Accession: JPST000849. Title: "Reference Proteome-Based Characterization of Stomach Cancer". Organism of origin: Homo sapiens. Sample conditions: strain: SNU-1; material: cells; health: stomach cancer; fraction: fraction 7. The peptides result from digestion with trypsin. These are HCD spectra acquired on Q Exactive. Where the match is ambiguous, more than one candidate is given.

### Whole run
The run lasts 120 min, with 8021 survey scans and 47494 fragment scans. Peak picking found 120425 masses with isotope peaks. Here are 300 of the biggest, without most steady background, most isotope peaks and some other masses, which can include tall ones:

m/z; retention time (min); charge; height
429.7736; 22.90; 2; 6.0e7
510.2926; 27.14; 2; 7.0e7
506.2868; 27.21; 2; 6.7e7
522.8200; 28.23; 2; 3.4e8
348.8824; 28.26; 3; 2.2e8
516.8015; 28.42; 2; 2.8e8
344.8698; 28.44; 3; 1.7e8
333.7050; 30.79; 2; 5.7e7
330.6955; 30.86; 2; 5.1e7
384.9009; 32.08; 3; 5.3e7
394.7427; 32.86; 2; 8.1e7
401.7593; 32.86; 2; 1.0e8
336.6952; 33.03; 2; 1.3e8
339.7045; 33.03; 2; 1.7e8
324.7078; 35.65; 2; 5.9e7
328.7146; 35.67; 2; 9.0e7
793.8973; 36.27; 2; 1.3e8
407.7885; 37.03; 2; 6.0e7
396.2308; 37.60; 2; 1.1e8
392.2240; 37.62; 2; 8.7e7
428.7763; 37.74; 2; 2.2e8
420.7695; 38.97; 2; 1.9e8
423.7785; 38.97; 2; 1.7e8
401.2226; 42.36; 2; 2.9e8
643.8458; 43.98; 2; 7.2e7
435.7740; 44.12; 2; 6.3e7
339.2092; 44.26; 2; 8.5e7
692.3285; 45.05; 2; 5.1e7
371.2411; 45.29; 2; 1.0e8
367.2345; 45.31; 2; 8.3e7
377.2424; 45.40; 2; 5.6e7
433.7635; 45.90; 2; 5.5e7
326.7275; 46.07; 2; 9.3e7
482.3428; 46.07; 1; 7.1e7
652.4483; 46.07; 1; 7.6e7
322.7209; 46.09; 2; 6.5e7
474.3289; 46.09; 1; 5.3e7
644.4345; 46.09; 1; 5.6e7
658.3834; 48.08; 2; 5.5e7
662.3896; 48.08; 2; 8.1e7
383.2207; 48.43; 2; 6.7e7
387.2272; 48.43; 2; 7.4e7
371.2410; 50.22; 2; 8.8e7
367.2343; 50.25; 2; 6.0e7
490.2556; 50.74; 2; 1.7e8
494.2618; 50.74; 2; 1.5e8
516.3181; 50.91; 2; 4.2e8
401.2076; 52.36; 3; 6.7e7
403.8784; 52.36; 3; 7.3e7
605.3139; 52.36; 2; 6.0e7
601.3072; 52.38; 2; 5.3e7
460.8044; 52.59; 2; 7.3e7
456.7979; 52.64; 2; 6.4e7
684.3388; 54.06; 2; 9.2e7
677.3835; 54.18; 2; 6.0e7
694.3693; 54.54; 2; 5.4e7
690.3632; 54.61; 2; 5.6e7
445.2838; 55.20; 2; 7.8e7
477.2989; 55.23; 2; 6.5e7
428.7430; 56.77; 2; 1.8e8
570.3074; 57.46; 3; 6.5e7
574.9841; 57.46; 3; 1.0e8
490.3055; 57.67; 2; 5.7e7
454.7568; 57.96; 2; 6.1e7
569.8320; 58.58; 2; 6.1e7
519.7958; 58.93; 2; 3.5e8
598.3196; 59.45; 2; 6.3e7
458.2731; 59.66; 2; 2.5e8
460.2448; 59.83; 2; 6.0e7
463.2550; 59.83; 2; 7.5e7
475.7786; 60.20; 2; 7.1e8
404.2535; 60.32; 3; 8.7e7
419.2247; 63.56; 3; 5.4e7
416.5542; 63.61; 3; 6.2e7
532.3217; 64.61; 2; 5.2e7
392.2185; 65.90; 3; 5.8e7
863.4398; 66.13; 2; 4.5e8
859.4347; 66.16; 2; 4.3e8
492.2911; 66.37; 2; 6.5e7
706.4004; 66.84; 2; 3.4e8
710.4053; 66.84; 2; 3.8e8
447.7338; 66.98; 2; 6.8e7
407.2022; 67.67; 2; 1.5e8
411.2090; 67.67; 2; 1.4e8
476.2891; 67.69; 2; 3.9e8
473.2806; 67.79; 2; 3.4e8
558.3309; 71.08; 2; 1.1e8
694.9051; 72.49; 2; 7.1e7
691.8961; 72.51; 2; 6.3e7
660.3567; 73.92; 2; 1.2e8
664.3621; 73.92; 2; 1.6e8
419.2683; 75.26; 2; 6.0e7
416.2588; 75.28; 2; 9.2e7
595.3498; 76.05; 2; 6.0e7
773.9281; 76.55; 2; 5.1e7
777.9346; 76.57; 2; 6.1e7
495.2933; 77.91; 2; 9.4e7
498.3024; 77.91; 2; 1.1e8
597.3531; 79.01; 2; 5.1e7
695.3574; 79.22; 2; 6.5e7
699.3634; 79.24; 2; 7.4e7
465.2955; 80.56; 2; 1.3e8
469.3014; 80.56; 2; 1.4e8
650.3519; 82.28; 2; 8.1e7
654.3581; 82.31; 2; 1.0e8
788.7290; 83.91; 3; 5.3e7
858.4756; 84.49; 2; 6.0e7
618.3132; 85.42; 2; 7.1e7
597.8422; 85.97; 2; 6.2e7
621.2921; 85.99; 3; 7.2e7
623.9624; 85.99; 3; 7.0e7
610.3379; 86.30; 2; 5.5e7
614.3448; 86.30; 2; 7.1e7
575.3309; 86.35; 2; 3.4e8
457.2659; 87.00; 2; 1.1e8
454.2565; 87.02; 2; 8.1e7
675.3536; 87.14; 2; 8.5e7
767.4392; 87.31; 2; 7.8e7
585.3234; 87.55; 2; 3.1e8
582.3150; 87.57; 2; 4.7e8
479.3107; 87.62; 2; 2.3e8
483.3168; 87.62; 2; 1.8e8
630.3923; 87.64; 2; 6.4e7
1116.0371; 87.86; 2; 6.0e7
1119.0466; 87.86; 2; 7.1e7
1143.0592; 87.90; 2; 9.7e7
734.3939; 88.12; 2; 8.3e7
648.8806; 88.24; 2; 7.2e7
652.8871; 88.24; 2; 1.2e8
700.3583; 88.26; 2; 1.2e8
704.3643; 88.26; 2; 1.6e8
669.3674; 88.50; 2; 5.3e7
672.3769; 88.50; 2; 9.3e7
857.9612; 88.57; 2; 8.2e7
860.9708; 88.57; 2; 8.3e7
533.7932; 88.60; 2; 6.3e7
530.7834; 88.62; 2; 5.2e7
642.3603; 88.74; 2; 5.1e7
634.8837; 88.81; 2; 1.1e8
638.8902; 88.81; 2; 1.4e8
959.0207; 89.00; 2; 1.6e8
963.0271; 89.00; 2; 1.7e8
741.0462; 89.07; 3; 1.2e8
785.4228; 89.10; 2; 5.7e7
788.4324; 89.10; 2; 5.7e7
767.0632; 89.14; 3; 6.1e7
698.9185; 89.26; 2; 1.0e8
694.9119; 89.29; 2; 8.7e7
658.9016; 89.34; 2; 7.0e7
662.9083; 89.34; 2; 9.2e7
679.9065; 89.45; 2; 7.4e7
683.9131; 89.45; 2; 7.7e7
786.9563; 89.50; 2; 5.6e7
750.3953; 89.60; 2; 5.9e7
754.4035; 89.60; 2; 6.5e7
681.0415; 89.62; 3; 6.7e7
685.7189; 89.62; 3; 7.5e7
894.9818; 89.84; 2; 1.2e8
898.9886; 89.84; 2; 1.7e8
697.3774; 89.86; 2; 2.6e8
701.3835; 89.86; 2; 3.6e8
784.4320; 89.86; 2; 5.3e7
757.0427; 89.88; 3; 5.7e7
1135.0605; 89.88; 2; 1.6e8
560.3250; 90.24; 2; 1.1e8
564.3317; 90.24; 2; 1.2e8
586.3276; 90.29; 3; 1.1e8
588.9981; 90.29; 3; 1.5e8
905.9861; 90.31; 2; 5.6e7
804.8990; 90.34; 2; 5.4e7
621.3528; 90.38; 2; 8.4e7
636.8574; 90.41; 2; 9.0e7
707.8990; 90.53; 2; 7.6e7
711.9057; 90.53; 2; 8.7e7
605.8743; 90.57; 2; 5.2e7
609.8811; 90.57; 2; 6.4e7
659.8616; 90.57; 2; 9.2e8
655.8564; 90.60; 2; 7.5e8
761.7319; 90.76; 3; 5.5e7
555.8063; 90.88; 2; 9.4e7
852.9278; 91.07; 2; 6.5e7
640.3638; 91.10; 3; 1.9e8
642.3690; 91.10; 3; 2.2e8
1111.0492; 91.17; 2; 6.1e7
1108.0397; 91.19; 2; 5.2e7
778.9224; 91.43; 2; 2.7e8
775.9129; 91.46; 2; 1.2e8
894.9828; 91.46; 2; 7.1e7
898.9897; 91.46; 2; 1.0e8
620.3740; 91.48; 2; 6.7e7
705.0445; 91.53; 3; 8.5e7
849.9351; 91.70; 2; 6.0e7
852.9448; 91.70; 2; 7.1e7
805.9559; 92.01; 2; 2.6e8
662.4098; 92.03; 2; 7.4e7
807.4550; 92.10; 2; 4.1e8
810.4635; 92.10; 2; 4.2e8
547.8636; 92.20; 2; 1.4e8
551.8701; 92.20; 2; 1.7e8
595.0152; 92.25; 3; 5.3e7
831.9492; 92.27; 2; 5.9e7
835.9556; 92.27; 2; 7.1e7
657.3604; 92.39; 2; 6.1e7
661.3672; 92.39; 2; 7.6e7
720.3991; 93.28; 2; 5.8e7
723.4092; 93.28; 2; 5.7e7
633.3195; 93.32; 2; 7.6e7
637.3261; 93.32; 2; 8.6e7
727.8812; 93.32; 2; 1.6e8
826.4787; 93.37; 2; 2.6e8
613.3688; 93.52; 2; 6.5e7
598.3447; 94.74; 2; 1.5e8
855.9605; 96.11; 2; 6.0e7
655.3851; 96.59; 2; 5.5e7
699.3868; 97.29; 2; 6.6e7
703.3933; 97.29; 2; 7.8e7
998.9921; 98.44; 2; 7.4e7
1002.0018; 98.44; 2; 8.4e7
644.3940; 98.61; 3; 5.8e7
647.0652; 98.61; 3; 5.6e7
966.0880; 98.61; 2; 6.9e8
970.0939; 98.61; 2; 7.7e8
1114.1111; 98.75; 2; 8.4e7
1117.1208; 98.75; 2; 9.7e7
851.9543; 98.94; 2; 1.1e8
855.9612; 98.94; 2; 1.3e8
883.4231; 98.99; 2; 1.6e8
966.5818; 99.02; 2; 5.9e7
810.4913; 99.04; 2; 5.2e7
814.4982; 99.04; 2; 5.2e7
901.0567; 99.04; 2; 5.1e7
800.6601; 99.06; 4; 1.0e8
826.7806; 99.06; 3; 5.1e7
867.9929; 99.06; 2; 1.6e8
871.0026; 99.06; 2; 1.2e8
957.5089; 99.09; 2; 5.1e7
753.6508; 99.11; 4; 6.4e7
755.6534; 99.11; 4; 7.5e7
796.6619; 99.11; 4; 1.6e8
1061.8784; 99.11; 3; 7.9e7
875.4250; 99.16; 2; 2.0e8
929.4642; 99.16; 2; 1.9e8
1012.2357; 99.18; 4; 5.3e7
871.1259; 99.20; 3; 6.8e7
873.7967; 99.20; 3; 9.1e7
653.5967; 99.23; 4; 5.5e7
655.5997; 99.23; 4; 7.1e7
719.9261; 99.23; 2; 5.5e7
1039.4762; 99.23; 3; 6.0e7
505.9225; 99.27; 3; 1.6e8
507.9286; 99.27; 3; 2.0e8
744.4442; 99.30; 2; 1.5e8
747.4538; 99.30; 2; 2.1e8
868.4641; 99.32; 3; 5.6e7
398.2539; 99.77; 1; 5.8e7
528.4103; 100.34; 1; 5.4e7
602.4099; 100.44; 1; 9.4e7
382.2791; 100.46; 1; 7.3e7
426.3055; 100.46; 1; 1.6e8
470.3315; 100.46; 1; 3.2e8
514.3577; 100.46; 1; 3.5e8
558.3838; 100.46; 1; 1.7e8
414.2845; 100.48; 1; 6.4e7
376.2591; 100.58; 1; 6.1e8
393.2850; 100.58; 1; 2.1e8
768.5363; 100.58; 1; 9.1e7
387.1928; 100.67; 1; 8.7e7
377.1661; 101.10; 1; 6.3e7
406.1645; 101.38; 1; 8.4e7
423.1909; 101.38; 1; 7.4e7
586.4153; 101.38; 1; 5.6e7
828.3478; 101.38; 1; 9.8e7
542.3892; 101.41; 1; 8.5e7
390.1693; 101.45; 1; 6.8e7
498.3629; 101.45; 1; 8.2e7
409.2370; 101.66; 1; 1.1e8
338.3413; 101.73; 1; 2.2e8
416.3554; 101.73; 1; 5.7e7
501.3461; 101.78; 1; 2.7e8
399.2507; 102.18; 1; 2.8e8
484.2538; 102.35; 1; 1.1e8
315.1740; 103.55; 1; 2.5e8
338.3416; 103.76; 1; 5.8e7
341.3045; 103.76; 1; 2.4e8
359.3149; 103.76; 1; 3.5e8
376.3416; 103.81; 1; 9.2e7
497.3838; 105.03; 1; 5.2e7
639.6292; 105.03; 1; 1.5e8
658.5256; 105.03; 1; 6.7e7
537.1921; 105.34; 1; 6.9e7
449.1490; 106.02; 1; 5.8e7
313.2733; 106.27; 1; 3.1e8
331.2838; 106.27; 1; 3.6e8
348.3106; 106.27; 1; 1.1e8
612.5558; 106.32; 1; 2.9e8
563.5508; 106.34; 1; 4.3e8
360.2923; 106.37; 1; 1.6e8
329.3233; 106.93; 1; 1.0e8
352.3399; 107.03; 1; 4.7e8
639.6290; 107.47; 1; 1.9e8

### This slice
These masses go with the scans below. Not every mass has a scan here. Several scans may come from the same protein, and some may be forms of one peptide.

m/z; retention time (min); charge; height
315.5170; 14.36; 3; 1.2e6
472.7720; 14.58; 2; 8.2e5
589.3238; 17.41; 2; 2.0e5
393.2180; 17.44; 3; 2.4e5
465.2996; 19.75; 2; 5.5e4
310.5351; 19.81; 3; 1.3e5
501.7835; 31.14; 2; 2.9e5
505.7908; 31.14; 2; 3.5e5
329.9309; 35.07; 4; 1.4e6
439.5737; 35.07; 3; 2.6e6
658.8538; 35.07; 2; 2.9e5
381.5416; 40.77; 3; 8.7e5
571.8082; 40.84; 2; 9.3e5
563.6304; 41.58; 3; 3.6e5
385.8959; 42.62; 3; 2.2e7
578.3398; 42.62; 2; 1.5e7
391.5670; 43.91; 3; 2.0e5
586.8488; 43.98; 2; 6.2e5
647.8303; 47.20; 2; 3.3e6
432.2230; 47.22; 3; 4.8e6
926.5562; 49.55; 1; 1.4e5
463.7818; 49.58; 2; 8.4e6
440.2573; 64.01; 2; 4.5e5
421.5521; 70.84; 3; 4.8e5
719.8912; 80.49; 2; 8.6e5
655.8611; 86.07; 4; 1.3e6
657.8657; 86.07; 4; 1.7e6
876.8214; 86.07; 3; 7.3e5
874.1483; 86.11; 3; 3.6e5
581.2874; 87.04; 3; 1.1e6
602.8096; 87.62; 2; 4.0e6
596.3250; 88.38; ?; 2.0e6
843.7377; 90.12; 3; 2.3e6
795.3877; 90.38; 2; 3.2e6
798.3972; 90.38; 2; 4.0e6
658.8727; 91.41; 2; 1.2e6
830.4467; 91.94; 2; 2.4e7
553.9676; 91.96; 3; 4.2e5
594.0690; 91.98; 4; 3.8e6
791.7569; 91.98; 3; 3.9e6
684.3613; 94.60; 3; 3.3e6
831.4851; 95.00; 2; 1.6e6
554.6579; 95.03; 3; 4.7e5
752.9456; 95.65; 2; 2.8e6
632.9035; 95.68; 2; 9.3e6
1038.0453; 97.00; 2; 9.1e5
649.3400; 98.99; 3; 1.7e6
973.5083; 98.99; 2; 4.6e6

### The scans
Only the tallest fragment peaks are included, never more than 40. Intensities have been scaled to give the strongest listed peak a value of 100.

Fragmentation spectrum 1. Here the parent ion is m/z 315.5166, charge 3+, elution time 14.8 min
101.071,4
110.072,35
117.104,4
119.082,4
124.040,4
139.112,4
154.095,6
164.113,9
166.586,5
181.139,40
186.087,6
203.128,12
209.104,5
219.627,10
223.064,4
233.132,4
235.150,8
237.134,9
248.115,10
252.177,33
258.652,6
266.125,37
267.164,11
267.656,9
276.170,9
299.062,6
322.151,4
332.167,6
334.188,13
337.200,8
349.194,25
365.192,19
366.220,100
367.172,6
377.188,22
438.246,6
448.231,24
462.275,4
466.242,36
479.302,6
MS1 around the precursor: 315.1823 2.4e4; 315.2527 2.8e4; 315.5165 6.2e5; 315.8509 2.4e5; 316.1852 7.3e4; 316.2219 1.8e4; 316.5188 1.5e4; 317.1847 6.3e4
Fragment matches:
y1	181.14
y2	252.18
y3	366.22
y4	479.30
b3	266.13
b4	365.19
b5	466.24
y1-NH3	164.11
y2-NH3	235.15
y3-NH3	349.19
y4-NH3	462.28
b3-H2O	248.12
b5-H2O	448.23
a2	101.07
a4	337.20
a5	438.25
int. NA	186.09
int. AH	209.10
int. HV	237.13
immonium H	110.07
Suggested sequence: GAHVTINAR[+6.0201] (prob. 99%)
Source protein: Drebrin-like protein (DBNL, Q9UJU6)

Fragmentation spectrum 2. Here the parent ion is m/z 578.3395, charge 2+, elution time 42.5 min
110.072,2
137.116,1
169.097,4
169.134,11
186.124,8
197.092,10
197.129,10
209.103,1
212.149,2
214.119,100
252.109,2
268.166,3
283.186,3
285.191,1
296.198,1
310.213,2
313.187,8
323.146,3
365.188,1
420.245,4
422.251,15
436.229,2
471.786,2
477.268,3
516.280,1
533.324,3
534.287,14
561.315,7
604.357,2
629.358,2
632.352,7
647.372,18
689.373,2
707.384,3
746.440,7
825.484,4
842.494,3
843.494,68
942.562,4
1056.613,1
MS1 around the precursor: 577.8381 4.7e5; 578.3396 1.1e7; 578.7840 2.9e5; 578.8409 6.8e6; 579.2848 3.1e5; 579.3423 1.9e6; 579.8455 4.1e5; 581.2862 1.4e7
Fragment matches:
y2	212.15
y3	283.19
y4	420.25
y5	477.27
y6	534.29
y7	647.37
y8	746.44
y9	843.49
y9++	422.25
y10	942.56
y10++	471.79
y11	1056.61
b2	214.12
b3	313.19
y1-H2O	137.12
b2-NH3	197.09
a2	186.12
a3	285.19
int. VP-CO	169.13
int. VP	197.13
int. HA	209.10
int. GGH	252.11
int. VPV	296.20
int. PVI	310.21
int. GGHA	323.15
int. PVIGGH	561.32
immonium H	110.07
Suggested sequence: VNVPVIGGHAGK[+8.0142] (prob. 99%)
Source protein: Malate dehydrogenase, mitochondrial (MDH2, P40926)

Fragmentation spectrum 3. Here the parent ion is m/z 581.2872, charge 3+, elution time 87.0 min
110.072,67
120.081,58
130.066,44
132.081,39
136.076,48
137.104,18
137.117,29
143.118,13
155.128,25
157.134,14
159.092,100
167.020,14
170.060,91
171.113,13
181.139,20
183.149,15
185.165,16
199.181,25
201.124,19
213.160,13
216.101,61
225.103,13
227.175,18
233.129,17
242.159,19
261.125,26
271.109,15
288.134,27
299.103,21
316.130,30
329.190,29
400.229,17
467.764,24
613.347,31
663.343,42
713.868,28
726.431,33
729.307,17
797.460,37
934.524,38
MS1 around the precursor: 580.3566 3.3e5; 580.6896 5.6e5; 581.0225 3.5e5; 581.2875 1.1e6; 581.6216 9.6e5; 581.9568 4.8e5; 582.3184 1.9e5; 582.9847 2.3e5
Fragment matches:
y1	155.13
y2	242.16
y3	329.19
y4	400.23
y7	613.35
y8	726.43
y9	797.46
y10	934.52
y10++	467.76
y13++	663.34
y14++	713.87
b2	316.13
y1-H2O	137.12
a2	288.13
int. PY-CO	233.13
int. PY	261.13
immonium H	110.07
immonium Y	136.08
immonium W	159.09
Suggested sequence: WETPYMHALAAAASSK[+8.0142] (prob. 99%)
Source protein: Guanidinoacetate N-methyltransferase (GAMT, Q14353)

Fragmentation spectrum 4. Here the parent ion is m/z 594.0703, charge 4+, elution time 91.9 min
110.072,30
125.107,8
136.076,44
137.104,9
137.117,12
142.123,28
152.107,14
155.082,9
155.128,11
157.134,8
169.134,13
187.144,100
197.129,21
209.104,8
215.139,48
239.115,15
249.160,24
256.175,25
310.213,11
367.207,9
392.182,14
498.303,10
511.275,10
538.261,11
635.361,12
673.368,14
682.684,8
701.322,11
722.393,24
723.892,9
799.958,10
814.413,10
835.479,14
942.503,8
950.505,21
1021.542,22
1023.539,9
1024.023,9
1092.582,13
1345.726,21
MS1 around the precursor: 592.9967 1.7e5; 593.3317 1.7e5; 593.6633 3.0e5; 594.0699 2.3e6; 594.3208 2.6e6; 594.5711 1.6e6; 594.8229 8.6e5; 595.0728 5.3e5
Fragment matches:
y1	155.13
y2	256.18
y4	498.30
y5	635.36
y6	722.39
y7	835.48
y8	950.51
y9	1021.54
y9++	511.28
y10	1092.58
y13	1345.73
y13++	673.37
y14++	723.89
y19+++	682.68
b2	215.14
y1-H2O	137.12
y3-H2O	367.21
b2-H2O	197.13
b3-H2O	310.21
a2	187.14
int. PG	155.08
int. AH	209.10
int. HT	239.12
int. LYD	392.18
immonium H	110.07
immonium Y	136.08
Suggested sequence: LTLYDIAHTPGVAADLSHIETK[+8.0142] (prob. 99%)
Source protein: Malate dehydrogenase, mitochondrial (MDH2, P40926)

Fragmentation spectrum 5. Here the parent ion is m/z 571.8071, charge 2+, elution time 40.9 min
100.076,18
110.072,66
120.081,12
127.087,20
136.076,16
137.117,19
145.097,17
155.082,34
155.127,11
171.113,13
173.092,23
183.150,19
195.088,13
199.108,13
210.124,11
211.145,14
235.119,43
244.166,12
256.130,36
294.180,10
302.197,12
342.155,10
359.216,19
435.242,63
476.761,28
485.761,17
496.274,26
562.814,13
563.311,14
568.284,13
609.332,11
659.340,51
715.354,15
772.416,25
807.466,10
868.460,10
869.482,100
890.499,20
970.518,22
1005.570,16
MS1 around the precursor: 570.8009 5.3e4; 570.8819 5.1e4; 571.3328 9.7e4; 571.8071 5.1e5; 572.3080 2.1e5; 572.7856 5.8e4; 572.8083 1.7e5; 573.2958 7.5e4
Fragment matches:
y1	155.13
y2	302.20
y3	359.22
y4	496.27
y5	659.34
y6	772.42
y7	869.48
y7++	435.24
y8	970.52
y8++	485.76
b2	173.09
y1-H2O	137.12
y8-H2O++	476.76
b2-H2O	155.08
b3-H2O	256.13
a2	145.10
int. TP-CO	171.11
int. PL-CO	183.15
int. HG	195.09
int. TP	199.11
int. PL	211.15
int. HGF	342.16
int. PLYHG	568.28
int. PLYHGF	715.35
immonium H	110.07
immonium F	120.08
immonium Y	136.08
Suggested sequence: ATTPLYHGFK[+8.0142] (prob. 99%)
Source protein: E3 ubiquitin-protein ligase UBR4 (UBR4, Q5T4S7)

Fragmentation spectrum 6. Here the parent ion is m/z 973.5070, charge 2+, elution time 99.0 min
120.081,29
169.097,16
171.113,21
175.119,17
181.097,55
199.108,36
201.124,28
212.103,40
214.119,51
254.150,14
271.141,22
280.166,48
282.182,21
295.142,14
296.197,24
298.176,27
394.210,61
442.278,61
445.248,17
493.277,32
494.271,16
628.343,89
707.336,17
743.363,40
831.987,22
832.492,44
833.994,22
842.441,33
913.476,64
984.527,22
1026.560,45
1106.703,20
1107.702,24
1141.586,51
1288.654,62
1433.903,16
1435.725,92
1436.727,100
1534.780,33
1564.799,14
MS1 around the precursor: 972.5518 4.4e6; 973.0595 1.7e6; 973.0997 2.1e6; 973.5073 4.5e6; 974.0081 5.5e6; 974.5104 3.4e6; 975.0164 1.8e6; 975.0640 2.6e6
Fragment matches:
y1	175.12
y4	442.28
y6	628.34
y7	743.36
y8	842.44
y9	913.48
y10	1026.56
y11	1141.59
y12	1288.65
y13	1435.73
y14	1534.78
b2	214.12
b4-H2O	394.21
b5-H2O	493.28
int. AV	171.11
int. PT-H2O	181.10
int. PT	199.11
int. TV	201.12
int. NP	212.10
int. PTV-H2O	280.17
int. PTV	298.18
int. PTVF	445.25
immonium F	120.08
y13 13C	1436.73
Suggested sequence: VNPTVFFDIAVDGEPLGR (prob. 99%)
Source protein: Peptidyl-prolyl cis-trans isomerase A (PPIA, P62937)

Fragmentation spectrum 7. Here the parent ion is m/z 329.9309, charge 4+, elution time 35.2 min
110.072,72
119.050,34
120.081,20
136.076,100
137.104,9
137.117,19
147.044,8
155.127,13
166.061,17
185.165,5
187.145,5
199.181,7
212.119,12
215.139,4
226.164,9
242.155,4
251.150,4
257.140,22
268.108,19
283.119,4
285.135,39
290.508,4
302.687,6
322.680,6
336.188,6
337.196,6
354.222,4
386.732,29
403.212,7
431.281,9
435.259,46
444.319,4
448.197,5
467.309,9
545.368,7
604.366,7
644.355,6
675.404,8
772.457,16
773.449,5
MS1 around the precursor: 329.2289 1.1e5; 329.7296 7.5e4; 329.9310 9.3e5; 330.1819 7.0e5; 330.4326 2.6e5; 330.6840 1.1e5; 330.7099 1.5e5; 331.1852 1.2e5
Fragment matches:
y1	155.13
y2	226.16
y3	354.22
y4	467.31
y5	604.37
y5++	302.69
y6	675.40
y7	772.46
y7++	386.73
y8++	435.26
y8+++	290.51
b3	448.20
y1-H2O	137.12
y3-NH3	337.20
int. HL	251.15
int. FH-CO	257.14
int. FH	285.14
int. HPPA	403.21
int. PPAHLQ	644.36
immonium H	110.07
immonium F	120.08
immonium Y	136.08
Suggested sequence: YFHPPAHLQAK[+8.0142] (prob. 99%)
Source protein: Muscleblind-like protein 1 (MBNL1, Q9NR56) (or a close relative)

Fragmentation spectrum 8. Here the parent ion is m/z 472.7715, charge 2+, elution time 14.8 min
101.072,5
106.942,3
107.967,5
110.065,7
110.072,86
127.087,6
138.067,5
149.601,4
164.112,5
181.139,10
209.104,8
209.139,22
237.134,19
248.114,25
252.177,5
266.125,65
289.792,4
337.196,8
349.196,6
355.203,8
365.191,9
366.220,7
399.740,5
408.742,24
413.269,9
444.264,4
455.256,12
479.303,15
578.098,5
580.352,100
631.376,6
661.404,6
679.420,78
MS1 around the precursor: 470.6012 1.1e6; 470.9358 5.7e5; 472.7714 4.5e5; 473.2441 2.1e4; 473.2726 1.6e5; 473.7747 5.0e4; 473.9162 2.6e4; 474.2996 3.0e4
The same neutral mass as scan 1, at another charge and at about the same time. Shared peaks include scan 1's b3, b4, y1, y2, y3 and y4.
Fragment matches:
y1	181.14
y2	252.18
y3	366.22
y4	479.30
y5	580.35
y6	679.42
y7++	408.74
y8++	444.26
b3	266.13
b4	365.19
y1-NH3	164.11
y3-NH3	349.20
y6-H2O	661.40
y7-H2O++	399.74
b3-H2O	248.11
a2	101.07
a4	337.20
int. AH	209.10
int. HV-CO	209.14
int. HV	237.13
immonium H	110.07
Suggested sequence: GAHVTINAR[+6.0201] (prob. 99%)
Source protein: Drebrin-like protein (DBNL, Q9UJU6)

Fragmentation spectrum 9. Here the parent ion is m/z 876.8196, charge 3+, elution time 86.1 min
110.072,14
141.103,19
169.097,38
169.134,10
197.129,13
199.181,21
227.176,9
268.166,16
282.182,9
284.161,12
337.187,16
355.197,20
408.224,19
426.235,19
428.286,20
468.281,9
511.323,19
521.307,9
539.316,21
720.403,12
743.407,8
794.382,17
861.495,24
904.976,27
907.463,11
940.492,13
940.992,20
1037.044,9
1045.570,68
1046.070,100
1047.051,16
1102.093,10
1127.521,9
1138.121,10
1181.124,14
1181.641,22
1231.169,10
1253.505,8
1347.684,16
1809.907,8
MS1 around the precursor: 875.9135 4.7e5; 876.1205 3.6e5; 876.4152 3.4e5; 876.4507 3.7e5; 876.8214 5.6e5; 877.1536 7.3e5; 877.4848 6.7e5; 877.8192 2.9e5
Fragment matches:
y8	794.38
y9	907.46
y15	1347.68
y19++	904.98
y20++	940.49
y22++	1045.57
y23++	1102.09
y25++	1181.12
b2	169.10
b3	268.17
b4	355.20
b5	426.24
b6	539.32
b19++	861.50
y22-NH3++	1037.04
b4-H2O	337.19
b5-H2O	408.22
b6-H2O	521.31
a2	141.10
a6	511.32
int. PV-CO	169.13
int. PV	197.13
int. ALP	282.18
int. PVS	284.16
int. PVSAL	468.28
immonium H	110.07
y20++ 13C	940.99
y22++ 13C	1046.07
Suggested sequence: APVSALPLAPNHLGGGAVVLGAESHASK[+8.0142] (prob. 90%)
Source protein: Syntaxin-5 (STX5, Q13190)

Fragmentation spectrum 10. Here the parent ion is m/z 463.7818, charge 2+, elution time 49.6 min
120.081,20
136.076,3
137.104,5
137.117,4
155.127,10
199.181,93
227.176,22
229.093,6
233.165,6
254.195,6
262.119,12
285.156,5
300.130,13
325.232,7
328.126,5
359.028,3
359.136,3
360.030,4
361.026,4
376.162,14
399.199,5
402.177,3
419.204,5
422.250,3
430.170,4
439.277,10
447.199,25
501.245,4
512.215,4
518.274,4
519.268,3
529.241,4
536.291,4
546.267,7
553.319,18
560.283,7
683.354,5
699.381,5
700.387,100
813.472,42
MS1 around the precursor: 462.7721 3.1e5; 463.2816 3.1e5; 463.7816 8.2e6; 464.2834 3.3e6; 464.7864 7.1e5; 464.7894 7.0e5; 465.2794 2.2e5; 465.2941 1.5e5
Fragment matches:
y1	155.13
y2	254.20
y3	325.23
y4	439.28
y5	553.32
y6	700.39
y7	813.47
b2	227.18
y1-H2O	137.12
y4-NH3	422.25
y5-NH3	536.29
y6-NH3	683.35
a2	199.18
int. NN	229.09
int. FN	262.12
int. NAV	285.16
int. NNA	300.13
int. FNN	376.16
int. NNAV	399.20
int. FNNA	447.20
immonium F	120.08
Suggested sequence: ILFNNAVK[+8.0142] (prob. 99%)
Source protein: Asparagine synthetase [glutamine-hydrolyzing] (ASNS, P08243)

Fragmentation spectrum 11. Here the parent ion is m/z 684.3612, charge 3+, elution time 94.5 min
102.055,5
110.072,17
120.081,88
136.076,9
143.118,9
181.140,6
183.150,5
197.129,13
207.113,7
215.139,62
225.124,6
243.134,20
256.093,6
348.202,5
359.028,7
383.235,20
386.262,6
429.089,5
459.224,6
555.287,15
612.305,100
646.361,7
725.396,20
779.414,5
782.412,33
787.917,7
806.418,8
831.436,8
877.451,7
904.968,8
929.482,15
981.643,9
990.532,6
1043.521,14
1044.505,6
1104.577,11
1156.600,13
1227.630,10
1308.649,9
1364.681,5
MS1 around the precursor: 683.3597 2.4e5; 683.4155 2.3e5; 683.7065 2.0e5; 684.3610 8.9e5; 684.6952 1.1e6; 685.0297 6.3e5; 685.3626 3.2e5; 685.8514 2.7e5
Fragment matches:
y1	181.14
y3	383.24
y5	555.29
y6	612.31
y7	725.40
y8	782.41
y9	929.48
y10	1043.52
y11	1156.60
y12	1227.63
y13	1364.68
y15++	787.92
y16++	831.44
y17++	904.97
b2	243.13
y15-NH3++	779.41
b2-H2O	225.12
b4-H2O	459.22
b7-H2O	806.42
b8-H2O	877.45
b9-H2O	990.53
b10-H2O	1104.58
b12-H2O	1308.65
a1	102.06
a2	215.14
int. PLH	348.20
immonium H	110.07
immonium F	120.08
Suggested sequence: ELFSPLHALNFGIGGDTTR[+6.0201] (prob. 99%)
Source protein: Platelet-activating factor acetylhydrolase IB subunit alpha2 (PAFAH1B2, P68402)

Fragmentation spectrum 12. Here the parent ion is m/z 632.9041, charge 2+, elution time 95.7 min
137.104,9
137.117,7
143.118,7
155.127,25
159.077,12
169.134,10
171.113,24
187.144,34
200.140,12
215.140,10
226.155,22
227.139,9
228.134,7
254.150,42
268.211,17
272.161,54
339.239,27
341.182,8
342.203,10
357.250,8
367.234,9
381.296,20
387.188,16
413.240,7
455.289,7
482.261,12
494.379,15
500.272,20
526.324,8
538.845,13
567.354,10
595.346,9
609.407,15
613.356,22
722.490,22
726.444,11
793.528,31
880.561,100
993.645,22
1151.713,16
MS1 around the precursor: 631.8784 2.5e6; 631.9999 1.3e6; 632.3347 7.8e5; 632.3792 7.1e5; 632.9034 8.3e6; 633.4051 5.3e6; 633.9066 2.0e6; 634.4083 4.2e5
Fragment matches:
y1	155.13
y2	268.21
y3	381.30
y4	494.38
y5	609.41
y6	722.49
y7	793.53
y8	880.56
y9	993.65
y11	1151.71
b2	171.11
b3	272.16
y1-H2O	137.12
y10-H2O++	538.85
y11-H2O++	567.35
b3-H2O	254.15
b4-H2O	367.23
a2	143.12
int. GT	159.08
int. TL-CO	187.14
int. TL	215.14
int. LDI	342.20
int. SALD	387.19
int. ALDI	413.24
int. LDIL	455.29
Suggested sequence: LGTLSALDILIK[+8.0142] (prob. 99%)
Source protein: Cullin-associated NEDD8-dissociated protein 1 (CAND1, Q86VP6)

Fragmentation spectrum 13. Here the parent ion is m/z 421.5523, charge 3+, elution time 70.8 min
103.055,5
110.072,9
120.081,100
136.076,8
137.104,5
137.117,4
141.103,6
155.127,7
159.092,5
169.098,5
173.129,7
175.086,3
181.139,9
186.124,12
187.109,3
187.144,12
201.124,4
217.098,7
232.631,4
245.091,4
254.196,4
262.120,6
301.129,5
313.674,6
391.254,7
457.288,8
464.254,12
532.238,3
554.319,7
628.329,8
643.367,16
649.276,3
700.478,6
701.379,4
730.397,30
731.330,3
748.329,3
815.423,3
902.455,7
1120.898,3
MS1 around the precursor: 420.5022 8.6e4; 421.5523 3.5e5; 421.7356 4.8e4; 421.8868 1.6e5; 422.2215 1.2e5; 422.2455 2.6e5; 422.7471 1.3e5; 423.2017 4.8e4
Fragment matches:
y1	155.13
y2	254.20
y3	391.25
y4	554.32
y5	701.38
y6	815.42
y7	902.46
b2	262.12
y1-H2O	137.12
b2-NH3	245.09
int. VS-H2O	169.10
int. VS	187.11
int. YH	301.13
immonium H	110.07
immonium F	120.08
immonium Y	136.08
Suggested sequence: FNVSNFYHVK[+8.0142] (prob. 99%)
Source protein: RING-type E3 ubiquitin-protein ligase PPIL2 (PPIL2, Q13356)

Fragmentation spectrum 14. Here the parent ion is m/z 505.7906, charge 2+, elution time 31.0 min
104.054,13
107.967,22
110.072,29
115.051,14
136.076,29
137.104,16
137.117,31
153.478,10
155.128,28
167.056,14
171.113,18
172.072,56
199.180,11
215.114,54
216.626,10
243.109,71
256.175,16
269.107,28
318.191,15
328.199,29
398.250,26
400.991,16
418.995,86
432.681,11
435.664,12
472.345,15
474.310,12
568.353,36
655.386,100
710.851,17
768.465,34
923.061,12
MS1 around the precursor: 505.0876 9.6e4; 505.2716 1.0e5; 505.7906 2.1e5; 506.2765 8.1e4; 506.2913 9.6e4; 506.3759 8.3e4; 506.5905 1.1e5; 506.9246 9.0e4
Fragment matches:
y1	155.13
y2	256.18
y4	398.25
y6	568.35
y7	655.39
y7++	328.20
y8	768.47
b2	115.05
b3	172.07
b4	243.11
y1-H2O	137.12
a4	215.11
int. AV	171.11
Suggested sequence: GGGALSAVAATK[+8.0142] (prob. 99%)
Source protein: Signal recognition particle subunit SRP54 (SRP54, P61011)

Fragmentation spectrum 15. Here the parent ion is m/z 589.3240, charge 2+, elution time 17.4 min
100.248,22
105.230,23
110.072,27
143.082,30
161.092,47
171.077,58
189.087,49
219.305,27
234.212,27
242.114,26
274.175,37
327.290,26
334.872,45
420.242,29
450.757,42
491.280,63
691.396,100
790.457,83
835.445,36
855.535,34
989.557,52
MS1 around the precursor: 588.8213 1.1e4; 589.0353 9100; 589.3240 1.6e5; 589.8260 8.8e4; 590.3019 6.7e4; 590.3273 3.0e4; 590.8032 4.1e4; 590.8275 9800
Fragment matches:
y4	420.24
y5	491.28
y7	691.40
y8	790.46
y10	989.56
b2	189.09
y2-H2O	274.18
y9-H2O++	450.76
b2-H2O	171.08
b3-H2O	242.11
a2	161.09
int. AA	143.08
immonium H	110.07
Suggested sequence: TSAQVSLAAGHK[+8.0142] (prob. 90%)
Source protein: von Willebrand factor A domain-containing protein 5A (VWA5A, O00534)

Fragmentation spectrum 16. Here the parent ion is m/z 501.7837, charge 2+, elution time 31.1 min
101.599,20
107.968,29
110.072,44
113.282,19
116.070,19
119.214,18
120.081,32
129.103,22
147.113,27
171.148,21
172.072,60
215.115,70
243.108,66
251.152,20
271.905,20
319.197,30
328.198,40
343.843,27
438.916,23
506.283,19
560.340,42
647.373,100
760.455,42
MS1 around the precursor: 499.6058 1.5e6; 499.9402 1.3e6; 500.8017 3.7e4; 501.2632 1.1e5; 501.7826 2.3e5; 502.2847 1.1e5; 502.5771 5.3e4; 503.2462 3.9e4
Compared with scan 14, this peptide measures about 8.01 Da lighter. The peaks in common include that scan's b3 and b4. Moved by the same mass: scan 14's y1 to 147.11, y6 to 560.34, y7 to 647.37, y8 to 760.46.
Fragment matches:
y1	147.11
y3	319.20
y6	560.34
y7	647.37
y8	760.46
b3	172.07
b4	243.11
y1-H2O	129.10
a4	215.12
Suggested sequence: GGGALSAVAATK (prob. 99%)
Source protein: Signal recognition particle subunit SRP54 (SRP54, P61011)

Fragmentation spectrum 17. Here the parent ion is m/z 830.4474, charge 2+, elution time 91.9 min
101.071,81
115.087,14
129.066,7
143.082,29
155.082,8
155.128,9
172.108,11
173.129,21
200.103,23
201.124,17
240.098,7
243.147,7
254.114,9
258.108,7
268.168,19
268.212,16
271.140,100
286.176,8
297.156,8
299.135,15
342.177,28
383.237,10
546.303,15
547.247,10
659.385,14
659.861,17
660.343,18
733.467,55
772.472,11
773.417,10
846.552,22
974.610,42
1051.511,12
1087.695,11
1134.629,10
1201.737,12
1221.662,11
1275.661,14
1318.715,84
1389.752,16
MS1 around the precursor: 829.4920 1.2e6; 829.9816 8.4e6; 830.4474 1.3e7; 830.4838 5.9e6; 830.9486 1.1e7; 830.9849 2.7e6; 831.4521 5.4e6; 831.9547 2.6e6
Fragment matches:
y1	155.13
y2	268.21
y3	383.24
y4	546.30
y5	659.39
y6	772.47
y9	1134.63
y10	1221.66
y11	1318.72
y11++	659.86
y12	1389.75
b2	143.08
b3	271.14
b4	342.18
b3-NH3	254.11
a2	115.09
a3	243.15
int. AQ-CO	172.11
int. AQ	200.10
int. QAP	297.16
immonium Q	101.07
Suggested sequence: AAQAPSSFQLLYDLK[+8.0142] (prob. 99%)
Source protein: C-1-tetrahydrofolate synthase, cytoplasmic (MTHFD1, P11586)

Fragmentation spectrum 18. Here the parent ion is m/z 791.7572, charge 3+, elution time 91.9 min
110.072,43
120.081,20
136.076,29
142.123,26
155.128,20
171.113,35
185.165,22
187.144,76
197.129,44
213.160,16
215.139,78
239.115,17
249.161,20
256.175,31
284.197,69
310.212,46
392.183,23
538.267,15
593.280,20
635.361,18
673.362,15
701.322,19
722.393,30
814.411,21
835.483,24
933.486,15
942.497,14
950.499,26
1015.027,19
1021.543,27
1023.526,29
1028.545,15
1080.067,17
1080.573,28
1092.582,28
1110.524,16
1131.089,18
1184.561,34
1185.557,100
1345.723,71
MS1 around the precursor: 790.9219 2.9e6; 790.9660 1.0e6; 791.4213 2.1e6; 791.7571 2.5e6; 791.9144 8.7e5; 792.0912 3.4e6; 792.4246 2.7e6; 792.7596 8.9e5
Same neutral mass as scan 4, in a different charge state and at about the same time. Shared peaks include scan 4's y5, y6, y7, y8, y9, y10, y13 and y13++.
Fragment matches:
y1	155.13
y2	256.18
y5	635.36
y6	722.39
y7	835.48
y8	950.50
y9	1021.54
y10	1092.58
y13	1345.72
y13++	673.36
y19++	1023.53
y20++	1080.07
b2	215.14
b9	1028.55
y8-NH3	933.49
b2-H2O	197.13
b3-H2O	310.21
a2	187.14
int. VA	171.11
int. HT	239.12
int. LYD	392.18
immonium H	110.07
immonium Y	136.08
y20++ 13C	1080.57
Suggested sequence: LTLYDIAHTPGVAADLSHIETK[+8.0142] (prob. 99%)
Source protein: Malate dehydrogenase, mitochondrial (MDH2, P40926)

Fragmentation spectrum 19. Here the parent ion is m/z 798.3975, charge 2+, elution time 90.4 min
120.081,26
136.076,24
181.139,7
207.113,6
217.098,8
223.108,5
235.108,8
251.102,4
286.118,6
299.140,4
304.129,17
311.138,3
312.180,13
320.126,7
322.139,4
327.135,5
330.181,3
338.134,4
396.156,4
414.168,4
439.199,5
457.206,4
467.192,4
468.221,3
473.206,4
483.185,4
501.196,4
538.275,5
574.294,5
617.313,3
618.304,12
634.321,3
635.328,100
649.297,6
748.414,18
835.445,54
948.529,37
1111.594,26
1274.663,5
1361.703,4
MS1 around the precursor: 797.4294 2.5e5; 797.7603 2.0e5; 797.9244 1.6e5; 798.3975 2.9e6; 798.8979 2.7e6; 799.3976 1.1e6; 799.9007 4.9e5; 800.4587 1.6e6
Fragment matches:
y1	181.14
y2	312.18
y4	538.28
y5	635.33
y6	748.41
y7	835.45
y8	948.53
y9	1111.59
y10	1274.66
b2	235.11
b3	322.14
y5-H2O	617.31
y5-NH3	618.30
b2-H2O	217.10
b3-H2O	304.13
b4-H2O	467.19
a2	207.11
int. SY-CO	223.11
int. SY	251.10
int. YY-CO	299.14
int. SSY-H2O	320.13
int. YY	327.14
int. SSY	338.13
int. SYY-H2O	396.16
int. SYY	414.17
int. SSYY	501.20
immonium F	120.08
immonium Y	136.08
Suggested sequence: FSSYYLSLPPEMR[+6.0201] (prob. 99%)
Source protein: Asparagine synthetase [glutamine-hydrolyzing] (ASNS, P08243)

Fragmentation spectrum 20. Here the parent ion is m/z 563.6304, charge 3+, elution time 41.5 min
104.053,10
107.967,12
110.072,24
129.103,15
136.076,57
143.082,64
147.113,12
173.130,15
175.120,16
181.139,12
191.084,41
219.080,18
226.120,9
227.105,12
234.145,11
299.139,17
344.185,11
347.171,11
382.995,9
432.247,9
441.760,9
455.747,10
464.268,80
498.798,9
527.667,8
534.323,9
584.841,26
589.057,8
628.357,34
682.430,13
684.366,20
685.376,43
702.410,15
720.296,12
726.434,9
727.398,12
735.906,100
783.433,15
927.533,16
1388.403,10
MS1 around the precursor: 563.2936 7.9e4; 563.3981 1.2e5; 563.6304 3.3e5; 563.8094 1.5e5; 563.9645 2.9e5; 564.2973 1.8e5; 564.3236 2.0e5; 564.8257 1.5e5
Fragment matches:
y1	175.12
y6	682.43
y9++	498.80
y10++	534.32
y11++	584.84
y12++	628.36
y13++	685.38
y14++	735.91
b2	219.08
y14-NH3++	727.40
a2	191.08
immonium M	104.05
Suggested sequence: SMTNSTAASRPPVTLR (prob. 99%)
Source protein: Poly(rC)-binding protein 2 (PCBP2, Q15366) (or a close relative)

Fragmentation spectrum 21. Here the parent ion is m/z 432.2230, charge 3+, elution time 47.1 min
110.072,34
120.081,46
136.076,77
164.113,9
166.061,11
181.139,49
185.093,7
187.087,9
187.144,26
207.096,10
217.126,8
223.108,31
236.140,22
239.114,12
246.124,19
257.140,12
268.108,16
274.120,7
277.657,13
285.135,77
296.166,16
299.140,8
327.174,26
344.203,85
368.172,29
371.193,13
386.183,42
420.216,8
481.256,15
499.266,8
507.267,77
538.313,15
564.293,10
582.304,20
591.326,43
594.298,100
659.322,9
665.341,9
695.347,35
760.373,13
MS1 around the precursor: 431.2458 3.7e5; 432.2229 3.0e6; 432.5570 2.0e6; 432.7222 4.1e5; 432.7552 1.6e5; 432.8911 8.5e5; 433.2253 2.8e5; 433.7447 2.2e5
Fragment matches:
y1	181.14
y2	344.20
y3	507.27
y4	594.30
y5	695.35
b2	285.14
b3	386.18
b4	499.27
y1-NH3	164.11
y2-NH3	327.17
b3-H2O	368.17
b4-H2O	481.26
b5-H2O	582.30
a2	257.14
int. HT	239.11
immonium H	110.07
immonium F	120.08
immonium Y	136.08
Suggested sequence: FHTITTSYYR[+6.0201] (prob. 99%)
Source protein: Ras-related protein Rab-10 (RAB10, P61026)

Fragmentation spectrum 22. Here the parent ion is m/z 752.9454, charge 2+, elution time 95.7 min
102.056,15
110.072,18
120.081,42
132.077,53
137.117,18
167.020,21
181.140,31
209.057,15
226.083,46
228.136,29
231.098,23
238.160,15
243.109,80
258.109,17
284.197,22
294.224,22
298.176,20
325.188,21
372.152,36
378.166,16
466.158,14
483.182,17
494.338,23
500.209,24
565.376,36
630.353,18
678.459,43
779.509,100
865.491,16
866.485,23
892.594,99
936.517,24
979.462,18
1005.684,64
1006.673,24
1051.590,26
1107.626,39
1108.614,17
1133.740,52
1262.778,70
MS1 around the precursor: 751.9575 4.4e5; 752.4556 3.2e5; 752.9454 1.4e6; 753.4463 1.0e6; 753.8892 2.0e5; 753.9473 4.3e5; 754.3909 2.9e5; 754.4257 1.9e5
Fragment matches:
y1	181.14
y2	294.22
y4	494.34
y5	565.38
y6	678.46
y7	779.51
y8	892.59
y9	1005.68
y10	1133.74
y11	1262.78
b2	243.11
b3	372.15
b4	500.21
b2-NH3	226.08
b4-NH3	483.18
int. QE	258.11
immonium E	102.06
Suggested sequence: NQEQLLTLASILR[+6.0201] (prob. 99%)
Source protein: Heme-binding protein 2 (HEBP2, Q9Y5Z4)

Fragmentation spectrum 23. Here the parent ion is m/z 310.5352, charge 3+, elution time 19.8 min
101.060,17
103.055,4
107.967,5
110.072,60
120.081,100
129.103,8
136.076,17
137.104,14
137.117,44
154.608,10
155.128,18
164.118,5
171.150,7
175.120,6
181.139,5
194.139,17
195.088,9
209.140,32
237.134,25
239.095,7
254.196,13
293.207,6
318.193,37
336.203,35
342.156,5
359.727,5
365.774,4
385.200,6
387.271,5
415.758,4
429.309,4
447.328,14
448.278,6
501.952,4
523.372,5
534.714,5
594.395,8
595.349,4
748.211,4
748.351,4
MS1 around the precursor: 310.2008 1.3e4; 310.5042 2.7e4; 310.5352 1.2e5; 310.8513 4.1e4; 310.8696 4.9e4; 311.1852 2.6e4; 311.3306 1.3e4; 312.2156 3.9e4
Fragment matches:
y1	155.13
y2	254.20
y4	447.33
y5	594.40
b2	237.13
b3	336.20
y1-H2O	137.12
b3-H2O	318.19
a2	209.14
int. GK[+8.0142]	194.14
int. GK[+8.0142]V	293.21
immonium H	110.07
immonium F	120.08
Suggested sequence: HVVFGK[+8.0142]VK[+8.0142] (prob. 99%)
Source protein: Peptidyl-prolyl cis-trans isomerase A (PPIA, P62937)

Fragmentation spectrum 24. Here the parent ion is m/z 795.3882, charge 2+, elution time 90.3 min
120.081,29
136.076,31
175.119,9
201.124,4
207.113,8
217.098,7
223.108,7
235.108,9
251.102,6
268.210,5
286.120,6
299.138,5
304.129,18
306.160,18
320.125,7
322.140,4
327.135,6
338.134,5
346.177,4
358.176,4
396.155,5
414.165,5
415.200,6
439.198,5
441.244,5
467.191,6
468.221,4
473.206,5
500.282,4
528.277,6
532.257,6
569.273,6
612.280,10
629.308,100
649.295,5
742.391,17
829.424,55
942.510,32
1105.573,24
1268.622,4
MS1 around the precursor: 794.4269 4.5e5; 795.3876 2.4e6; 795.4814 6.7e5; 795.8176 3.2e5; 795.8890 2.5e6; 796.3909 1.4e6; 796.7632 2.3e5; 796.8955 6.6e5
Relative to scan 19, this peptide measures about 6.02 Da lighter. The peaks in common include that scan's b2 and b3. Moved by the same mass: that scan's y1 to 175.12, y2 to 306.16, y4 to 532.26, y5 to 629.31, y6 to 742.39.
Fragment matches:
y1	175.12
y2	306.16
y4	532.26
y5	629.31
y6	742.39
y7	829.42
y8	942.51
y9	1105.57
b2	235.11
b3	322.14
y5-NH3	612.28
b2-H2O	217.10
b3-H2O	304.13
b4-H2O	467.19
a2	207.11
int. LS	201.12
int. SY-CO	223.11
int. SY	251.10
int. YY-CO	299.14
int. SSY-H2O	320.13
int. YY	327.14
int. SSY	338.13
int. SYY-H2O	396.16
int. SYY	414.17
immonium F	120.08
immonium Y	136.08
Suggested sequence: FSSYYLSLPPEMR (prob. 99%)
Source protein: Asparagine synthetase [glutamine-hydrolyzing] (ASNS, P08243)

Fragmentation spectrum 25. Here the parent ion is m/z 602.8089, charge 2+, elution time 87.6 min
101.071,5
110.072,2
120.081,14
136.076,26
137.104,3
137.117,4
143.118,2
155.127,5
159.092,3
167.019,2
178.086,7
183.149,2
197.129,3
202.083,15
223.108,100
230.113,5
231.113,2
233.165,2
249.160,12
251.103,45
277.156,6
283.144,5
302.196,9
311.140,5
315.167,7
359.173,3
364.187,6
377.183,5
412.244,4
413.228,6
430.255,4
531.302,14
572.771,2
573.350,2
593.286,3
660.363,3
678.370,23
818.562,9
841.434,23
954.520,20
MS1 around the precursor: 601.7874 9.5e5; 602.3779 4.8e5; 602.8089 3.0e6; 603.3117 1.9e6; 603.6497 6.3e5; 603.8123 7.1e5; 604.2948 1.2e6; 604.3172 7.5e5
Fragment matches:
y1	155.13
y2	302.20
y3	430.26
y4	531.30
y5	678.37
y6	841.43
y7	954.52
b2	251.10
b3	364.19
y1-H2O	137.12
y3-H2O	412.24
y3-NH3	413.23
y5-H2O	660.36
a2	223.11
int. TQ	230.11
int. YL-CO	249.16
int. YL	277.16
int. YF-CO	283.14
int. YF	311.14
int. FTQ-H2O	359.17
int. FTQ	377.18
immonium Q	101.07
immonium F	120.08
immonium Y	136.08
Suggested sequence: SYLYFTQFK[+8.0142] (prob. 99%)
Source protein: Myeloid-derived growth factor (MYDGF, Q969H8)

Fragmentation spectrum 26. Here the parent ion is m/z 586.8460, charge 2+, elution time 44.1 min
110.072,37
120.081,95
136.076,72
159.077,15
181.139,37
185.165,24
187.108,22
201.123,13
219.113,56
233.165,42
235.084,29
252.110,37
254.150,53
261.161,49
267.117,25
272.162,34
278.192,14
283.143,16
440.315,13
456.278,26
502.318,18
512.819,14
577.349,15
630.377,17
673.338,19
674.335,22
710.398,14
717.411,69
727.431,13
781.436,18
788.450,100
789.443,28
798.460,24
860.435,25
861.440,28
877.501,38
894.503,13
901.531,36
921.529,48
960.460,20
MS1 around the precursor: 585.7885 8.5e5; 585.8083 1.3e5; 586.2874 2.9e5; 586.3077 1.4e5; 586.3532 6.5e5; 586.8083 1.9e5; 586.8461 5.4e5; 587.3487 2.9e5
Fragment matches:
y1	181.14
y4	502.32
y5	630.38
y6	717.41
y7	788.45
y8	901.53
b2	159.08
b3	272.16
b5	456.28
b3-H2O	254.15
immonium H	110.07
Suggested sequence: ASLLASQALHR[+6.0201] (prob. 99%)
Source protein: RNA polymerase II-associated protein 1 (RPAP1, Q9BWH6)

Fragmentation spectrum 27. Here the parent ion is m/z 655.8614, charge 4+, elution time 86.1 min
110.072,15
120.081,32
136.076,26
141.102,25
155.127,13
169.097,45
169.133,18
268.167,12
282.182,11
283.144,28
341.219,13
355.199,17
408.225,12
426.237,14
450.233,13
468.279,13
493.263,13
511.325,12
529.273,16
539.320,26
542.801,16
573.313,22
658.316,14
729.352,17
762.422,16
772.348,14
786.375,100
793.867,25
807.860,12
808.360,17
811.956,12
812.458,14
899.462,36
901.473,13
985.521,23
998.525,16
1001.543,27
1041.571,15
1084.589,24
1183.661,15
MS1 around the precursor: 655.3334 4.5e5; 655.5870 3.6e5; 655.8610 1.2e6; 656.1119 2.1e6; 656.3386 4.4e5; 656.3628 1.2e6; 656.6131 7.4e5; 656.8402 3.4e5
Compared with scan 9, the neutral mass is about 8.02 Da lighter. Recurring here: scan 9's b2, b3, b4, b5 and b6. Shifted by that mass: that scan's y8 to 786.38, y9 to 899.46.
Fragment matches:
y5	529.27
y6	658.32
y7	729.35
y8	786.38
y9	899.46
y9++	450.23
y10	998.53
b2	169.10
b3	268.17
b4	355.20
b5	426.24
b6	539.32
b17++	762.42
b18++	811.96
b5-H2O	408.23
a2	141.10
a6	511.33
int. ALP	282.18
int. VLGA	341.22
int. PVSAL	468.28
immonium H	110.07
b18++ 13C	812.46
Suggested sequence: APVSALPLAPNHLGGGAVVLGAESHASK (prob. 90%)
Source protein: Syntaxin-5 (STX5, Q13190)

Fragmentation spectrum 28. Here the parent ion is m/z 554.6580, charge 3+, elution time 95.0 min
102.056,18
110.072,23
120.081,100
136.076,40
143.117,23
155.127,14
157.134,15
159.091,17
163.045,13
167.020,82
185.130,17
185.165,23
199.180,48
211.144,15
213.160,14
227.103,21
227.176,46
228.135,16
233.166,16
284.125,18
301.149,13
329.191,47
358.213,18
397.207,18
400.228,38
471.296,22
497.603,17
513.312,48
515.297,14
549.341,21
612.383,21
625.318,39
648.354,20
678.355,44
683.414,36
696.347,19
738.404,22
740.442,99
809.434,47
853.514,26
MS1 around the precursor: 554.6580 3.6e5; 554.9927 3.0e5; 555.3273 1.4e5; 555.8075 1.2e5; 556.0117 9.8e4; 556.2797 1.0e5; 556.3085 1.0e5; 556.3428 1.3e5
Fragment matches:
y1	155.13
y3	329.19
y4	400.23
y5	513.31
y6	612.38
y7	683.41
y8	740.44
y9	853.51
b2	227.18
b6	625.32
b7	738.40
b8	809.43
a2	199.18
int. LA-CO	157.13
int. LA	185.13
int. VI-CO	185.17
int. VI	213.16
int. PE	227.10
int. GAV	228.14
int. PEG	284.13
int. PEGL	397.21
immonium E	102.06
Suggested sequence: ILDPEGLALGAVIASSK[+8.0142] (prob. 99%)
Source protein: pre-rRNA 2'-O-ribose RNA methyltransferase FTSJ3 (FTSJ3, Q8IY81)

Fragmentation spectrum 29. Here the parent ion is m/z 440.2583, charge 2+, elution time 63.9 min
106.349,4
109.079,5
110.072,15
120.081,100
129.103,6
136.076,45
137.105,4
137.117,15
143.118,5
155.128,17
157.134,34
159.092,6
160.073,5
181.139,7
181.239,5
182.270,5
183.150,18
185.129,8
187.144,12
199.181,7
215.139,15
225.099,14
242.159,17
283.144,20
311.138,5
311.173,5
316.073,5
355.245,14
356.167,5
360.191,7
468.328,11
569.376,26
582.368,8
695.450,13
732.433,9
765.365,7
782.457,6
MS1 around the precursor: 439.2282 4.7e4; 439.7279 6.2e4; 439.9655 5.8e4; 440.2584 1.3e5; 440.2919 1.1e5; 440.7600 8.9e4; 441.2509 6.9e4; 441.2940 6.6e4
Fragment matches:
y1	155.13
y2	242.16
y3	355.25
y4	468.33
y5	569.38
y6	732.43
b2	311.14
y1-H2O	137.12
a2	283.14
int. TL-CO	187.14
int. TL	215.14
immonium F	120.08
immonium Y	136.08
Suggested sequence: FYTLLSK[+8.0142] (prob. 99%)
Source protein: DENN domain-containing protein 4C (DENND4C, Q5VZ89)

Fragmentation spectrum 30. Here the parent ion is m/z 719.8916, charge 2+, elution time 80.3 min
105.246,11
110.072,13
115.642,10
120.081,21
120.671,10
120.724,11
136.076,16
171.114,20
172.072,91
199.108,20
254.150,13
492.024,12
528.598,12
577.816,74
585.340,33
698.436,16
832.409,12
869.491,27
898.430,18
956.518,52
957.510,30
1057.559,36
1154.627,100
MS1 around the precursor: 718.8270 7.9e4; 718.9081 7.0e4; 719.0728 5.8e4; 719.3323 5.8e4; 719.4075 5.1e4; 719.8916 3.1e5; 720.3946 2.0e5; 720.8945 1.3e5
Fragment matches:
y5	585.34
y6	698.44
y8	869.49
y9	956.52
y10	1057.56
y11	1154.63
y11++	577.82
b2	172.07
int. PT-CO	171.11
int. PT	199.11
immonium F	120.08
Suggested sequence: GNLPTSGNISGFIR[+6.0201] (prob. 99%)
Source protein: Dual E2 ubiquitin-conjugating enzyme/E3 ubiquitin-protein ligase BIRC6 (BIRC6, Q9NR09)

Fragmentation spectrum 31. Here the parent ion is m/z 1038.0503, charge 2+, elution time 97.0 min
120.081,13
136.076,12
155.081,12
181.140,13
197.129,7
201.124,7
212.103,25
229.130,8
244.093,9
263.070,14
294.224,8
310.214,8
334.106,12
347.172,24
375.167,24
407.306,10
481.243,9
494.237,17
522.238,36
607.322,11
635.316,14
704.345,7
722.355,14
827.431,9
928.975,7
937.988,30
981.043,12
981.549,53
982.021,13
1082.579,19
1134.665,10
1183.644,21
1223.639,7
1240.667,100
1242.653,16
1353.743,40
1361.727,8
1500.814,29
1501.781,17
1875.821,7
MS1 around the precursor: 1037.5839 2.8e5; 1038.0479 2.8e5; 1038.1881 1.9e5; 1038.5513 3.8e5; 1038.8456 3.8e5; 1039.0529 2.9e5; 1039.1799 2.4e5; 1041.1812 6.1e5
Fragment matches:
y1	181.14
y2	294.22
y3	407.31
y8	981.55
y9	1082.58
y10	1183.64
y11	1240.67
y12	1353.74
y13	1500.81
y17++	937.99
b2	201.12
b7	722.36
y11-NH3	1223.64
y17-H2O++	928.98
b7-H2O	704.35
int. PG	155.08
int. PN	212.10
int. PGGY	375.17
int. GYFI	481.24
int. PGGYF	522.24
int. PGGYFI	635.32
immonium F	120.08
immonium Y	136.08
Suggested sequence: LSPGGYFIGTTPNSFELIR[+6.0201] (prob. 99%)
Source protein: mRNA cap guanine-N(7) methyltransferase (RNMT, O43148)

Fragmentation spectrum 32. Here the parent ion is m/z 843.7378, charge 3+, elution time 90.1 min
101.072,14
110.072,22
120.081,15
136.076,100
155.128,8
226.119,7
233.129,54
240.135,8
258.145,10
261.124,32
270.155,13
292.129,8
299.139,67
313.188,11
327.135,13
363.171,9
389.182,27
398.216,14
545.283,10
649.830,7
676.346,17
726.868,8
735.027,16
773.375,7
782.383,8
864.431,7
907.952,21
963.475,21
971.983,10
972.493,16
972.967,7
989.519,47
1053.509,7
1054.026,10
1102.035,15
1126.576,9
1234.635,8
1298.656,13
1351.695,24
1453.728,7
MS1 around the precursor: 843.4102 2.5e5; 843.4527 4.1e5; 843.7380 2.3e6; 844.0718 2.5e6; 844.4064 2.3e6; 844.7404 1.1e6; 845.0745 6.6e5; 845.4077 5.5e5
Fragment matches:
y1	155.13
y2	270.16
y3	398.22
y4	545.28
y8	989.52
y9	1126.58
y11	1351.70
y11++	676.35
y12++	726.87
y14++	864.43
y15++	907.95
y16++	971.98
y17++	1053.51
y18++	1102.04
y18+++	735.03
b2	327.14
y8-NH3	972.49
y13-NH3++	782.38
y16-NH3++	963.48
a2	299.14
int. PQ	226.12
int. YP-CO	233.13
int. YP	261.12
int. YQ	292.13
int. PYQ	389.18
immonium Q	101.07
immonium H	110.07
immonium F	120.08
immonium Y	136.08
Suggested sequence: YYPYQSFQTPQHPSFLFQDK[+8.0142] (prob. 99%)
Source protein: Galectin-3-binding protein (LGALS3BP, Q08380)

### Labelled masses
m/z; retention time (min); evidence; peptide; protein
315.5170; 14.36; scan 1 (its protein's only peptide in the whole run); GAHVTINAR[+6.0201]; DBNL (rests on one peptide)
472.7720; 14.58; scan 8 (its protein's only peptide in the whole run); GAHVTINAR[+6.0201]; DBNL (rests on one peptide)
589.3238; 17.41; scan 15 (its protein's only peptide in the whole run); TSAQVSLAAGHK[+8.0142]; VWA5A (rests on one peptide)
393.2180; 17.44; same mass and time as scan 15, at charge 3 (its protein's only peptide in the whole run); TSAQVSLAAGHK[+8.0142]; VWA5A (rests on one peptide)
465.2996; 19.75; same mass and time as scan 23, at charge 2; HVVFGK[+8.0142]VK[+8.0142]; PPIA
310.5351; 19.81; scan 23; HVVFGK[+8.0142]VK[+8.0142]; PPIA
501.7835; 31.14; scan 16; GGGALSAVAATK; SRP54
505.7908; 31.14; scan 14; GGGALSAVAATK[+8.0142]; SRP54
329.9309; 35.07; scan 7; YFHPPAHLQAK[+8.0142]; MBNL1 (or a close relative)
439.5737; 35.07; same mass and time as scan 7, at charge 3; YFHPPAHLQAK[+8.0142]; MBNL1 (or a close relative)
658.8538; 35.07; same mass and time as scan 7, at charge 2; YFHPPAHLQAK[+8.0142]; MBNL1 (or a close relative)
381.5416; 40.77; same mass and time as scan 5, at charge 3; ATTPLYHGFK[+8.0142]; UBR4
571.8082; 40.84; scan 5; ATTPLYHGFK[+8.0142]; UBR4
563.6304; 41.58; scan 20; SMTNSTAASRPPVTLR; PCBP2 (or a close relative)
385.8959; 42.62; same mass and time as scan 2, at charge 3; VNVPVIGGHAGK[+8.0142]; MDH2
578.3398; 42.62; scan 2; VNVPVIGGHAGK[+8.0142]; MDH2
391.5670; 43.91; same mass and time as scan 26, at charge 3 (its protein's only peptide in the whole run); ASLLASQALHR[+6.0201]; RPAP1 (rests on one peptide)
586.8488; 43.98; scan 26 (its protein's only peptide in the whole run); ASLLASQALHR[+6.0201]; RPAP1 (rests on one peptide)
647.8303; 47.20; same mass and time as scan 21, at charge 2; FHTITTSYYR[+6.0201]; RAB10
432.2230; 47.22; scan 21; FHTITTSYYR[+6.0201]; RAB10
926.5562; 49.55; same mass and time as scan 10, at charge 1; ILFNNAVK[+8.0142]; ASNS
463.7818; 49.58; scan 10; ILFNNAVK[+8.0142]; ASNS
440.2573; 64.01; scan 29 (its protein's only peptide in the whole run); FYTLLSK[+8.0142]; DENND4C (rests on one peptide)
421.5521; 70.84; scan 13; FNVSNFYHVK[+8.0142]; PPIL2
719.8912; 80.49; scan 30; GNLPTSGNISGFIR[+6.0201]; BIRC6
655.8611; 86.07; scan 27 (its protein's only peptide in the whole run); APVSALPLAPNHLGGGAVVLGAESHASK; STX5 (rests on one peptide)
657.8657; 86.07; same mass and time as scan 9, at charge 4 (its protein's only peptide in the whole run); APVSALPLAPNHLGGGAVVLGAESHASK[+8.0142]; STX5 (rests on one peptide)
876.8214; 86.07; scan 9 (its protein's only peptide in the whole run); APVSALPLAPNHLGGGAVVLGAESHASK[+8.0142]; STX5 (rests on one peptide)
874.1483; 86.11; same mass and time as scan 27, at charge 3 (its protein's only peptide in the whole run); APVSALPLAPNHLGGGAVVLGAESHASK; STX5 (rests on one peptide)
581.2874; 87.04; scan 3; WETPYMHALAAAASSK[+8.0142]; GAMT
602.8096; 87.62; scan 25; SYLYFTQFK[+8.0142]; MYDGF
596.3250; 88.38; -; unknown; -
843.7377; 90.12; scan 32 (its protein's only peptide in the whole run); YYPYQSFQTPQHPSFLFQDK[+8.0142]; LGALS3BP (rests on one peptide)
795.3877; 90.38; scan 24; FSSYYLSLPPEMR; ASNS
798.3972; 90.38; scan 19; FSSYYLSLPPEMR[+6.0201]; ASNS
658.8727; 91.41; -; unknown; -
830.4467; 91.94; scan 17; AAQAPSSFQLLYDLK[+8.0142]; MTHFD1
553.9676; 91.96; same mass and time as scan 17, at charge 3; AAQAPSSFQLLYDLK[+8.0142]; MTHFD1
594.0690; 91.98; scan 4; LTLYDIAHTPGVAADLSHIETK[+8.0142]; MDH2
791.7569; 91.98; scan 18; LTLYDIAHTPGVAADLSHIETK[+8.0142]; MDH2
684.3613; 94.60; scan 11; ELFSPLHALNFGIGGDTTR[+6.0201]; PAFAH1B2
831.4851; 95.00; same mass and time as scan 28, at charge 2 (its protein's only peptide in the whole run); ILDPEGLALGAVIASSK[+8.0142]; FTSJ3 (rests on one peptide)
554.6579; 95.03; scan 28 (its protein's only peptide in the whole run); ILDPEGLALGAVIASSK[+8.0142]; FTSJ3 (rests on one peptide)
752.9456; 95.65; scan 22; NQEQLLTLASILR[+6.0201]; HEBP2
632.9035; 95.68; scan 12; LGTLSALDILIK[+8.0142]; CAND1
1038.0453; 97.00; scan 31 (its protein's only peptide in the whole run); LSPGGYFIGTTPNSFELIR[+6.0201]; RNMT (rests on one peptide)
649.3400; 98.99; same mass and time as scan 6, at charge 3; VNPTVFFDIAVDGEPLGR; PPIA
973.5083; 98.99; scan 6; VNPTVFFDIAVDGEPLGR; PPIA

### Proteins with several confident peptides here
- Scans 2, 4 and 18: 2 peptides of Malate dehydrogenase, mitochondrial (MDH2, P40926). These scans cover residues 53-74 and 192-203 of its 338 residues.
- Scans 6 and 23: 2 peptides of Peptidyl-prolyl cis-trans isomerase A (PPIA, P62937). These scans cover residues 2-19 and 126-133 of its 165 residues.
- Scans 10, 19 and 24: 2 peptides of Asparagine synthetase [glutamine-hydrolyzing] (ASNS, P08243). These scans cover residues 237-244 and 425-437 of its 561 residues.